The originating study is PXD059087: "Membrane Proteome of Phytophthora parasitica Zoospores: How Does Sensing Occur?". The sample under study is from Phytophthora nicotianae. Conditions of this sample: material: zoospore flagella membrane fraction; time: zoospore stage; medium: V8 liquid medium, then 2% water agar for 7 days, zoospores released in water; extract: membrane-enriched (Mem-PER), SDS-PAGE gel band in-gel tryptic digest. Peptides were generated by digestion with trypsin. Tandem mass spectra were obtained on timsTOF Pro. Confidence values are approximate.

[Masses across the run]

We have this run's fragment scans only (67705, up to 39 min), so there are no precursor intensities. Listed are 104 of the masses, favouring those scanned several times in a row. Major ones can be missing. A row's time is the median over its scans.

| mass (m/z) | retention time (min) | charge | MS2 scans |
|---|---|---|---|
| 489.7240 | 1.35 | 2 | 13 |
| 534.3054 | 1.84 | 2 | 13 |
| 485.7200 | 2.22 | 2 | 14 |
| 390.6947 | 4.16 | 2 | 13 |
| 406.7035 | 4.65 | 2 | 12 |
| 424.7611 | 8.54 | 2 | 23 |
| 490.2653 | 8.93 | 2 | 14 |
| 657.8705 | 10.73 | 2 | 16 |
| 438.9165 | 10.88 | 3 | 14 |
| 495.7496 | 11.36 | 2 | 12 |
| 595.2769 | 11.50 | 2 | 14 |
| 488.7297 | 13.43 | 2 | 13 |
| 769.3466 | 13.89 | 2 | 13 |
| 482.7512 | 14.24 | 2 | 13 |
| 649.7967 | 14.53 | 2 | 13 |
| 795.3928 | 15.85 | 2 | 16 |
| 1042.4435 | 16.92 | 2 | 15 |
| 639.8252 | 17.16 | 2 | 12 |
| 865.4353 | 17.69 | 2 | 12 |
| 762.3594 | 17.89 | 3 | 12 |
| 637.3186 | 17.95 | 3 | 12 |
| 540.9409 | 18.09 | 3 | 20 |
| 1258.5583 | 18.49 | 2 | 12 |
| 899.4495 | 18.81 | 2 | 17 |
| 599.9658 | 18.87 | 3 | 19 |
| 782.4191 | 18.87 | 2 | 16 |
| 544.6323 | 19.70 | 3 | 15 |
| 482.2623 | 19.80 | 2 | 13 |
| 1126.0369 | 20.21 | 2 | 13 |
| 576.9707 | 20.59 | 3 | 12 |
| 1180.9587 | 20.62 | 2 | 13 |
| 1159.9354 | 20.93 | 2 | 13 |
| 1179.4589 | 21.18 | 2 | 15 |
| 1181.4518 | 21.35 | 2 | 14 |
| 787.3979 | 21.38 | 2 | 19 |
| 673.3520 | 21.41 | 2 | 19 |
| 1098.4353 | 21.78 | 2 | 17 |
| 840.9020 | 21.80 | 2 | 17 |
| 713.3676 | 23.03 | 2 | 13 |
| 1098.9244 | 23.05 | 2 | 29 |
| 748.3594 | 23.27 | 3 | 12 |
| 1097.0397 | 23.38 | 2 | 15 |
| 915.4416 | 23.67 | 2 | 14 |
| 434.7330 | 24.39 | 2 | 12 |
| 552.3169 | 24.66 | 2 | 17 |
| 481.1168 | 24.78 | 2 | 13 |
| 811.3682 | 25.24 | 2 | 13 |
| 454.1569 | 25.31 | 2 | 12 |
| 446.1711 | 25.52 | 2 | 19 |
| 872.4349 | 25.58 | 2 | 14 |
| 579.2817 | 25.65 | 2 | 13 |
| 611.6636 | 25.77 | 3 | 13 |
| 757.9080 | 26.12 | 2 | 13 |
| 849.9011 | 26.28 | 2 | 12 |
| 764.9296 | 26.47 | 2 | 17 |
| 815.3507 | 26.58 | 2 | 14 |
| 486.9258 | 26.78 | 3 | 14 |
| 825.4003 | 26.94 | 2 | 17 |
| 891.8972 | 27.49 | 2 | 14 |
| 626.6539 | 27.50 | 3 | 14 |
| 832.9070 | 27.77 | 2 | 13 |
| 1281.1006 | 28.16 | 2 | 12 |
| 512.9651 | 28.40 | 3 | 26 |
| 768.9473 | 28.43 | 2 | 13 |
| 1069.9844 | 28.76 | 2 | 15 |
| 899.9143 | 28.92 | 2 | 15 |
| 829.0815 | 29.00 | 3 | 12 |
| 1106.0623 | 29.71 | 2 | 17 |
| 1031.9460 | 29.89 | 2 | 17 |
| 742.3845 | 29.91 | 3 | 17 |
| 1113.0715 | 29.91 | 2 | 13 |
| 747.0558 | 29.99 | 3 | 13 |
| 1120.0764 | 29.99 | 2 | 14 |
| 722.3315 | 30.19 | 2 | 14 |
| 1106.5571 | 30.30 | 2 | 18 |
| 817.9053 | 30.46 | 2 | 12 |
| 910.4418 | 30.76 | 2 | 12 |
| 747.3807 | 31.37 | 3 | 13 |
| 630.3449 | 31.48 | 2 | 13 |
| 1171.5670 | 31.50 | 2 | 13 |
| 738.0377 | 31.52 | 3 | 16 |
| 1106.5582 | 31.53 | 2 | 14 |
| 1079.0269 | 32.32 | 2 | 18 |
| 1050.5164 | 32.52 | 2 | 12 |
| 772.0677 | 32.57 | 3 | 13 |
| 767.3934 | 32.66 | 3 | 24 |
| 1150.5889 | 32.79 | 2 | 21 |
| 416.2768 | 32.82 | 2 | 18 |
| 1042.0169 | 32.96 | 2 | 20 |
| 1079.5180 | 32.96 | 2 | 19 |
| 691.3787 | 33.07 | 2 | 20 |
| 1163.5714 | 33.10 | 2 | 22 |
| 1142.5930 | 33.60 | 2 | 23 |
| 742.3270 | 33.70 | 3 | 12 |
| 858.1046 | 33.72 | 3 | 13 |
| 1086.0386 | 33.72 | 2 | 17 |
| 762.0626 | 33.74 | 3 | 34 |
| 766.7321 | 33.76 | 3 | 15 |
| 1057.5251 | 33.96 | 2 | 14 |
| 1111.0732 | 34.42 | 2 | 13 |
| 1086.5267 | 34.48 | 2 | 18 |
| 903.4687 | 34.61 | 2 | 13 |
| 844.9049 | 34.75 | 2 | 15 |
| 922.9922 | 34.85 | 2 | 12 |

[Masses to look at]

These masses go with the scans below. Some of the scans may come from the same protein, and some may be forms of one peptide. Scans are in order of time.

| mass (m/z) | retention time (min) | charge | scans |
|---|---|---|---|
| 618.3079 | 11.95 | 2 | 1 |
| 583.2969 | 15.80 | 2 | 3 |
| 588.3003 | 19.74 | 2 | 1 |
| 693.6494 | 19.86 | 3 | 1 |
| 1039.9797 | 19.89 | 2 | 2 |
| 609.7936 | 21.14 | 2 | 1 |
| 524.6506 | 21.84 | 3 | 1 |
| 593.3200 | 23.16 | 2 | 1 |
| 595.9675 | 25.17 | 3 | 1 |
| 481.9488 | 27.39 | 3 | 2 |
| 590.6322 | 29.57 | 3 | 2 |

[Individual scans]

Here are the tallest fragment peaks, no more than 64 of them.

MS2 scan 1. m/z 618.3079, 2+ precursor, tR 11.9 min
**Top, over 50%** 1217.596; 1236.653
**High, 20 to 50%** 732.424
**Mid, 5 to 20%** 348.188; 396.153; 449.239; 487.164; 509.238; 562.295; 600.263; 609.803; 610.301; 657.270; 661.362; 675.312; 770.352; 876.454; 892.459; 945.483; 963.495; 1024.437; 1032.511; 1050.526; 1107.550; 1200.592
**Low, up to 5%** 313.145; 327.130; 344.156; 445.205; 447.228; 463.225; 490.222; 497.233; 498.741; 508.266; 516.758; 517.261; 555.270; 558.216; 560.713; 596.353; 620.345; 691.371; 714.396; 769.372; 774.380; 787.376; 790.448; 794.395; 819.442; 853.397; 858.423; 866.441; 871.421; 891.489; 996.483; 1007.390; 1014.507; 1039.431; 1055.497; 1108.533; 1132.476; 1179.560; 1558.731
Candidates:
1) QGSAC[Carbamidomethyl]LGLTSNK [0.99]
Annotation:
| m/z | ion |
|---|---|
| 327.130 | b4-NH3 |
| 344.156 | b4 |
| 348.188 | y3 |
| 449.239 | y4 |
| 487.164 | b5-NH3 |
| 516.758 | y10-H2O++ |
| 517.261 | y10-NH3++ |
| 609.803 | precursor-NH3++ |
| 657.270 | b7-NH3 |
| 732.424 | y7 |
| 769.372 | b8-H2O |
| 770.352 | b8-NH3 |
| 787.376 | b8 |
| 892.459 | y8 |
| 945.483 | y9-H2O |
| 963.495 | y9 |
| 1032.511 | y10-H2O |
| 1050.526 | y10 |
| 1107.550 | y11 |

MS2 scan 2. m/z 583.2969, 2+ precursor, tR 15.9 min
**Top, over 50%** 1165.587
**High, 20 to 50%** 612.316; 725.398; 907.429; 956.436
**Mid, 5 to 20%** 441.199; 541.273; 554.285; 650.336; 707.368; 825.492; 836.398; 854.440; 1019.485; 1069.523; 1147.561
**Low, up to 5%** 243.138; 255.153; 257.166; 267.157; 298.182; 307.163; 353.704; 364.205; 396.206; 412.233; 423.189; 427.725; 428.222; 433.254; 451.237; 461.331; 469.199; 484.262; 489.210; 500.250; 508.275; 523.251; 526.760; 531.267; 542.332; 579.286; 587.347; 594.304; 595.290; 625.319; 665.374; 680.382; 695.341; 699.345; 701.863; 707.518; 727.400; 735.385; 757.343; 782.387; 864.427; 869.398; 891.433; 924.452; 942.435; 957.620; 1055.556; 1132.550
Candidates:
1) [Gln->pyro-Glu]-QSLELAEHQK [0.99]
Annotation:
| m/z | ion |
|---|---|
| 412.233 | y3 |
| 423.189 | b4-H2O |
| 427.725 | y7++ |
| 441.199 | b4 |
| 484.262 | y8++ |
| 541.273 | y4 |
| 554.285 | b5 |
| 594.304 | y5-H2O |
| 595.290 | y5-NH3 |
| 612.316 | y5 |
| 625.319 | b6 |
| 725.398 | y6 |
| 854.440 | y7 |
| 891.433 | b8 |
| 1019.485 | b9 |
| 1165.587 | precursor |

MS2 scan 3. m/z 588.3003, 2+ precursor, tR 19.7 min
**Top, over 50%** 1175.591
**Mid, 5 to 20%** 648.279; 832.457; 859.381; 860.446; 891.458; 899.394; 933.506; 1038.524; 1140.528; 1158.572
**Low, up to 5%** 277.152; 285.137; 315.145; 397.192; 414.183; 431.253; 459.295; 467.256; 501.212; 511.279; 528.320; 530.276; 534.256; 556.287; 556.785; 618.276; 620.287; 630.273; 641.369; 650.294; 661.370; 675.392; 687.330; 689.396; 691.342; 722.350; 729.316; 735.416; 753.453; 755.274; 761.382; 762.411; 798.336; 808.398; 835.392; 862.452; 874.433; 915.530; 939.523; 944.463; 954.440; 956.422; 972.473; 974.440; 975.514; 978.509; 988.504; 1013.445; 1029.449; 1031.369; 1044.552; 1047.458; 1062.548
Candidates:
1) HFESFPNLGK [0.99]
Annotation:
| m/z | ion |
|---|---|
| 285.137 | b2 |
| 414.183 | b3 |
| 431.253 | y4 |
| 501.212 | b4 |
| 511.279 | y5-NH3 |
| 528.320 | y5 |
| 620.287 | a5 |
| 630.273 | b5-H2O |
| 648.279 | b5 |
| 675.392 | y6 |
| 762.411 | y7 |
| 859.381 | b7 |
| 874.433 | y8-NH3 |
| 891.458 | y8 |
| 944.463 | a8 |
| 954.440 | b8-H2O |
| 972.473 | b8 |
| 1038.524 | y9 |
| 1175.591 | precursor |

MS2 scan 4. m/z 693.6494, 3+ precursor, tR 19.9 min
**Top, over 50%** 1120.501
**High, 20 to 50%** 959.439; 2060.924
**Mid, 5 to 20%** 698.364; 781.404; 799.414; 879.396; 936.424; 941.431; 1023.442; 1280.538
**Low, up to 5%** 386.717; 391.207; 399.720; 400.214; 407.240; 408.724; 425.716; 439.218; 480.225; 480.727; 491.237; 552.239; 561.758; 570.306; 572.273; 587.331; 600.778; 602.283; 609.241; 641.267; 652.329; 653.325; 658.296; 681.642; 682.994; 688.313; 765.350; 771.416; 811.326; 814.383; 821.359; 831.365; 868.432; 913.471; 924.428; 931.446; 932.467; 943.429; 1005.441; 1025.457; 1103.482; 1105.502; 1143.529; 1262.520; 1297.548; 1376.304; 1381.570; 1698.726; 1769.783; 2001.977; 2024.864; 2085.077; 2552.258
Candidates:
1) GVHLYQTC[Carbamidomethyl]PSGNYYEYK [0.99]
Annotation:
| m/z | ion |
|---|---|
| 391.207 | b7-H2O++ |
| 400.214 | b7++ |
| 407.240 | b4 |
| 439.218 | y3 |
| 480.225 | b8++ |
| 552.239 | y9-NH3++ |
| 570.306 | b5 |
| 572.273 | b10++ |
| 600.778 | b11++ |
| 602.283 | y4 |
| 698.364 | b6 |
| 765.350 | y5 |
| 771.416 | a7 |
| 781.404 | b7-H2O |
| 799.414 | b7 |
| 879.396 | y6 |
| 931.446 | a8 |
| 936.424 | y7 |
| 941.431 | b8-H2O |
| 959.439 | b8 |
| 1005.441 | y8-H2O |
| 1023.442 | y8 |
| 1103.482 | y9-NH3 |
| 1120.501 | y9 |
| 1143.529 | b10 |
| 1262.520 | y10-H2O |
| 1280.538 | y10 |
| 1297.548 | b12-NH3 |
| 1381.570 | y11 |
| 1769.783 | b15 |

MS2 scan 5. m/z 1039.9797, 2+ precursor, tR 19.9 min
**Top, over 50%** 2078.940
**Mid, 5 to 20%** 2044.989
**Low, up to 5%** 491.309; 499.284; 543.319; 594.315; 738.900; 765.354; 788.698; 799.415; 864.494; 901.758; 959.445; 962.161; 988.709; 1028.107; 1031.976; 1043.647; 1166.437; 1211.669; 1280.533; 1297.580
Same neutral mass as scan 4, in a different charge state and at about the same time. The peaks in common include scan 4's b7, b8, y5 and y10.
Candidates:
1) GVHLYQTC[Carbamidomethyl]PSGNYYEYK [0.60]
Annotation:
| m/z | ion |
|---|---|
| 765.354 | y5 |
| 799.415 | b7 |
| 959.445 | b8 |
| 1280.533 | y10 |
| 1297.580 | b12-NH3 |
| 2078.940 | precursor |

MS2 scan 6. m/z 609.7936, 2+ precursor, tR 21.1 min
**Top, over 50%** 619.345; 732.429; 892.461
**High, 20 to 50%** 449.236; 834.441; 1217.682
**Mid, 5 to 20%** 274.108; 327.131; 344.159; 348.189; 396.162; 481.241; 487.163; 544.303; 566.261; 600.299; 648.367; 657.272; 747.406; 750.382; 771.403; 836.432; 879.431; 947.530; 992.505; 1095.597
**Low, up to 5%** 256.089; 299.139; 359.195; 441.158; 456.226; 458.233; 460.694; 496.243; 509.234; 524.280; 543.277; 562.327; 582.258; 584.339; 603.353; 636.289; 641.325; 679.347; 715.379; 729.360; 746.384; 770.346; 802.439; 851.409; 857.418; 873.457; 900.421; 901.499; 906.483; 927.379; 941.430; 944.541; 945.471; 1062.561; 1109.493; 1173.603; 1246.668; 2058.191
Compared with scan 1, this peptide measures about 17.03 Da lighter. The peaks in common include that scan's y3, y4, y7 and y8. Moved by the same mass: scan 1's b4 to 327.131, b8 to 770.346.
Candidates:
1) [Gln->pyro-Glu]-QGSAC[Carbamidomethyl]LGLTSNK [0.99]
Annotation:
| m/z | ion |
|---|---|
| 299.139 | a4 |
| 327.131 | b4 |
| 348.189 | y3 |
| 359.195 | int GLTS |
| 449.236 | y4 |
| 487.163 | b5 |
| 562.327 | y5 |
| 619.345 | y6 |
| 657.272 | b7 |
| 732.429 | y7 |
| 770.346 | b8 |
| 892.461 | y8 |

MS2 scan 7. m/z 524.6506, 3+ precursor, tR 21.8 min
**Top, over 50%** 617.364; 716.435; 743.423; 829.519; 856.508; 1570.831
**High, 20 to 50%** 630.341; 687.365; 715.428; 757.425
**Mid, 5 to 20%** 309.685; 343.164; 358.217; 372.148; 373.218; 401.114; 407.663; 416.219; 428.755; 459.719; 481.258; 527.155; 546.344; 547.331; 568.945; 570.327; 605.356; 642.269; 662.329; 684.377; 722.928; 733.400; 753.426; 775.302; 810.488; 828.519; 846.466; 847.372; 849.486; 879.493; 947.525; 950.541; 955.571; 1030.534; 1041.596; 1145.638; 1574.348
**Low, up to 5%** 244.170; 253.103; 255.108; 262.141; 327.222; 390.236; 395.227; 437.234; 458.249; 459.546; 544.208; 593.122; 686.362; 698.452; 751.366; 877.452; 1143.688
Candidates:
1) RPYGVGLLVAGVDKK [0.90]
Annotation:
| m/z | ion |
|---|---|
| 343.164 | int AGVD |
| 390.236 | y3 |
| 428.755 | b8++ |
| 617.364 | y6 |
| 630.341 | b6 |
| 715.428 | a7 |
| 716.435 | y7 |
| 743.423 | b7 |
| 829.519 | y8 |
| 856.508 | b8 |
| 955.571 | b9 |

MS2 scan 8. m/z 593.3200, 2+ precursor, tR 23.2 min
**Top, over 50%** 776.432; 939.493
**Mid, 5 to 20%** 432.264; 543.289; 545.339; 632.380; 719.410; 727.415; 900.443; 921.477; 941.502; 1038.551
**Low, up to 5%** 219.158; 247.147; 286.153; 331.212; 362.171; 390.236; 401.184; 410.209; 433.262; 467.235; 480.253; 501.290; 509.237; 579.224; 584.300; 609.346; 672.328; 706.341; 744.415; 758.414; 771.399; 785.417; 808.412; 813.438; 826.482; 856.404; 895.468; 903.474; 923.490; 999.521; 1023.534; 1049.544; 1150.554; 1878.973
Candidates:
1) FVYGSSITVGR [0.99]
Annotation:
| m/z | ion |
|---|---|
| 247.147 | b2 |
| 331.212 | y3 |
| 410.209 | b3 |
| 432.264 | y4 |
| 467.235 | b4 |
| 545.339 | y5 |
| 632.380 | y6 |
| 719.410 | y7 |
| 758.414 | y8-H2O |
| 776.432 | y8 |
| 921.477 | y9-H2O |
| 939.493 | y9 |
| 1038.551 | y10 |
Further peaks fit a co-eluting peptide: WVDLSPSEPR, 2+, precursor 593.30. Ions: b3 401.184, y7 785.417, y8 900.443, y9 999.521

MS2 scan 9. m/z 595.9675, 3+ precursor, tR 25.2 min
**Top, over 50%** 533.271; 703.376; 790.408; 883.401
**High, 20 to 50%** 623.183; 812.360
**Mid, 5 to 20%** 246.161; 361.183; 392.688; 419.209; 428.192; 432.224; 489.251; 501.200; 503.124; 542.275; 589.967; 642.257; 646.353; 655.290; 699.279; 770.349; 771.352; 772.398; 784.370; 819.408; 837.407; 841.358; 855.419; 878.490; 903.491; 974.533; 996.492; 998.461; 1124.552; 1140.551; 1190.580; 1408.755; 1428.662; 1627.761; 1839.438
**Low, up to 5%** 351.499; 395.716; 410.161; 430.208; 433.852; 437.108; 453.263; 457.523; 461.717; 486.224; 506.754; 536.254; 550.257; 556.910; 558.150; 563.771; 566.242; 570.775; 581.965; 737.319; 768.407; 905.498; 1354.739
Candidates:
1) IDEHM[Oxidation]GIAISGLTADAR [0.99]
Annotation:
| m/z | ion |
|---|---|
| 361.183 | y3 |
| 432.224 | y4 |
| 533.271 | y5 |
| 570.775 | b11++ |
| 589.967 | precursor-H2O+++ |
| 642.257 | b5 |
| 646.353 | y6 |
| 699.279 | b6 |
| 703.376 | y7 |
| 772.398 | y8-H2O |
| 784.370 | a7 |
| 790.408 | y8 |
| 812.360 | b7 |
| 819.408 | b8-CH4SO |
| 883.401 | b8 |
| 903.491 | y9 |
| 974.533 | y10 |
| 996.492 | b9 |
| 1140.551 | b11 |

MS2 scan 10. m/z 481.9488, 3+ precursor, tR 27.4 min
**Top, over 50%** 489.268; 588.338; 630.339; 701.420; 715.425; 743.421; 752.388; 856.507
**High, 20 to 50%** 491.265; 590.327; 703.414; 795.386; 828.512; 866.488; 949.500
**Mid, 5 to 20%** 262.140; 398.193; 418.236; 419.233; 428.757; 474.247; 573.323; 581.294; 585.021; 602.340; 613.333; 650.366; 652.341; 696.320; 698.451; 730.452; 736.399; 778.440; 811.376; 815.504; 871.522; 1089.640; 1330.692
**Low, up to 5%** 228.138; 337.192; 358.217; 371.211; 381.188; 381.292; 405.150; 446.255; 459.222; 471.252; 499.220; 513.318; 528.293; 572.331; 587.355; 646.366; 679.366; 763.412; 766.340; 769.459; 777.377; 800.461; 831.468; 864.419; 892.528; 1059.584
Against scan 7, the neutral mass is about 128.11 Da lighter. Recurring here: that scan's b6, b7, b8 and b8++. Moved by the same mass: scan 7's y6 to 489.268 (y5 here), y7 to 588.338 (y6 here), y8 to 701.420 (y7 here).
Candidates:
1) RPYGVGLLVAGVDK [0.99]
Annotation:
| m/z | ion |
|---|---|
| 262.140 | y2 |
| 418.236 | y4 |
| 428.757 | b8++ |
| 446.255 | a4 |
| 471.252 | y5-H2O |
| 474.247 | b4 |
| 489.268 | y5 |
| 573.323 | b5 |
| 588.338 | y6 |
| 602.340 | a6 |
| 630.339 | b6 |
| 701.420 | y7 |
| 715.425 | a7 |
| 743.421 | b7 |
| 828.512 | a8 |
| 856.507 | b8 |
| 871.522 | y9 |

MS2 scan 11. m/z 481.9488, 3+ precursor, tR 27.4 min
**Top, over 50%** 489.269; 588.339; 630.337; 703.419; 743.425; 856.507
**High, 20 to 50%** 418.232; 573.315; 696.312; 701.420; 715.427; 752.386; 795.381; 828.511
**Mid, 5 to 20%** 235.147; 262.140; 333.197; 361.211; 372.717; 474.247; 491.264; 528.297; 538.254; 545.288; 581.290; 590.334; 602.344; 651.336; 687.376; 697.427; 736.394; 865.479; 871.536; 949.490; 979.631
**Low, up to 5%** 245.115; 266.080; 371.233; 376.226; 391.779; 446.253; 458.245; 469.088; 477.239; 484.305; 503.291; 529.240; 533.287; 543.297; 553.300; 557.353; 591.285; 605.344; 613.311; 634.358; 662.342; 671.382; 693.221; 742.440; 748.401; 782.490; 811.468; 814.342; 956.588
The same precursor as scan 10 and at about the same time. Shared peaks include scan 10's b7, b8, y2, y4, y5, y6, y7 and y9.
Candidates:
1) RPYGVGLLVAGVDK [0.99]
Annotation:
| m/z | ion |
|---|---|
| 245.115 | y2-NH3 |
| 262.140 | y2 |
| 361.211 | y3 |
| 418.232 | y4 |
| 446.253 | a4 |
| 474.247 | b4 |
| 489.269 | y5 |
| 573.315 | b5 |
| 588.339 | y6 |
| 602.344 | a6 |
| 613.311 | b6-NH3 |
| 630.337 | b6 |
| 701.420 | y7 |
| 715.427 | a7 |
| 743.425 | b7 |
| 828.511 | a8 |
| 856.507 | b8 |
| 871.536 | y9 |

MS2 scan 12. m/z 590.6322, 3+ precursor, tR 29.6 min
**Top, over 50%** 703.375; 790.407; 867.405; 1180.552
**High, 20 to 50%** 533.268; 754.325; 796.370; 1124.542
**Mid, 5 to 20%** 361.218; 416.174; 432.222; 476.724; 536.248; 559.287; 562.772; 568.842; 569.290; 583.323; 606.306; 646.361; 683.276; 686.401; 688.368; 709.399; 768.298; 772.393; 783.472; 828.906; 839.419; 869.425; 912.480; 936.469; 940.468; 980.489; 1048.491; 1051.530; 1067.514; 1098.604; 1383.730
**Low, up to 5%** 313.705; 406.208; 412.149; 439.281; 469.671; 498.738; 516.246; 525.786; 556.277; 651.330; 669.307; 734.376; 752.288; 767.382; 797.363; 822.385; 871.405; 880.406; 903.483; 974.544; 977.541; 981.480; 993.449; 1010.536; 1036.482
Against scan 9, this peptide measures about 16.01 Da lighter. Shared peaks include scan 9's y4, y5, y6, y7, y8 and y9. Shifted by that mass: that scan's b6 to 683.276, b7 to 796.370, b8 to 867.405, b9 to 980.489, b11 to 1124.542.
Candidates:
1) IDEHMGIAISGLTADAR [0.99]
Annotation:
| m/z | ion |
|---|---|
| 432.222 | y4 |
| 516.246 | y5-NH3 |
| 533.268 | y5 |
| 562.772 | b11++ |
| 646.361 | y6 |
| 683.276 | b6 |
| 703.375 | y7 |
| 772.393 | y8-H2O |
| 790.407 | y8 |
| 796.370 | b7 |
| 828.906 | y16++ |
| 867.405 | b8 |
| 903.483 | y9 |
| 980.489 | b9 |
| 1067.514 | b10 |
| 1124.542 | b11 |

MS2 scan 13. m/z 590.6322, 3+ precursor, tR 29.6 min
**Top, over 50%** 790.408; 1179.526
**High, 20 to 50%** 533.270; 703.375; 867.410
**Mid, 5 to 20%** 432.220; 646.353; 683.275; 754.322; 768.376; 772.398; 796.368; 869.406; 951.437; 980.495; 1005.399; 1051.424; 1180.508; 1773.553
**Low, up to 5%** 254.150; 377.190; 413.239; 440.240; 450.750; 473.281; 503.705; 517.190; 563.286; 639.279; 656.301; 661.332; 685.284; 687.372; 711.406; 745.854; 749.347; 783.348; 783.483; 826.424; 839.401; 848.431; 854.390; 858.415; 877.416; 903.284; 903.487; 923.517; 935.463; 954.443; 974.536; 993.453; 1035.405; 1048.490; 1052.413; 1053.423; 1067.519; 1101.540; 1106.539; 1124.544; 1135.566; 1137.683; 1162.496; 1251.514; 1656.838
The same precursor as scan 12 and at about the same time. The peaks in common include that scan's b10, b11, y4, y5, y6, y7, y8 and y9.
Candidates:
1) IDEHMGIAISGLTADAR [0.99]
Annotation:
| m/z | ion |
|---|---|
| 432.220 | y4 |
| 533.270 | y5 |
| 646.353 | y6 |
| 683.275 | b6 |
| 703.375 | y7 |
| 768.376 | a7 |
| 772.398 | y8-H2O |
| 790.408 | y8 |
| 796.368 | b7 |
| 867.410 | b8 |
| 903.487 | y9 |
| 974.536 | y10 |
| 980.495 | b9 |
| 1067.519 | b10 |
| 1106.539 | b11-H2O |
| 1124.544 | b11 |

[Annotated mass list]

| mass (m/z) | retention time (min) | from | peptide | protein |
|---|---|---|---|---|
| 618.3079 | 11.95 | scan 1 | QGSAC[Carbamidomethyl]LGLTSNK | Proteasome subunit alpha type (W2NNZ5) |
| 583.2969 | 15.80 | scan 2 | [Gln->pyro-Glu]-QSLELAEHQK | Proteasome subunit alpha type (W2NNZ5) |
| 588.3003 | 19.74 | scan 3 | HFESFPNLGK | Proteasome subunit alpha type (W2NNZ5) |
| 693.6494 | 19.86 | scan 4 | GVHLYQTC[Carbamidomethyl]PSGNYYEYK | Proteasome subunit alpha type (W2NNZ5) |
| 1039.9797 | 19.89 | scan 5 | GVHLYQTC[Carbamidomethyl]PSGNYYEYK (uncertain) | Proteasome subunit alpha type (W2NNZ5), if the peptide is right |
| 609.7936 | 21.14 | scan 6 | [Gln->pyro-Glu]-QGSAC[Carbamidomethyl]LGLTSNK | Proteasome subunit alpha type (W2NNZ5) |
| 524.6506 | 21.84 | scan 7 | RPYGVGLLVAGVDKK | Proteasome subunit alpha type (W2NNZ5) |
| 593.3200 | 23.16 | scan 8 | FVYGSSITVGR | Proteasome subunit alpha type (W2NNZ5) |
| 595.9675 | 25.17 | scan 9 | IDEHM[Oxidation]GIAISGLTADAR | Proteasome subunit alpha type (W2NNZ5) |
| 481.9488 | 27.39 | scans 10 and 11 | RPYGVGLLVAGVDK | Proteasome subunit alpha type (W2NNZ5) |
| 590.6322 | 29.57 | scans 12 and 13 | IDEHMGIAISGLTADAR | Proteasome subunit alpha type (W2NNZ5) |

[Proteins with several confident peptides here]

- Scans 1, 2, 3, 4, 6, 7, 8, 9, 10, 11, 12 and 13: 8 peptides of Proteasome subunit alpha type (AM587_10016055, W2NNZ5). These scans cover residues 31-42, 52-61, 66-82, 97-107, 126-157 and 175-184 of its 253 residues. Scan 5 may belong here too.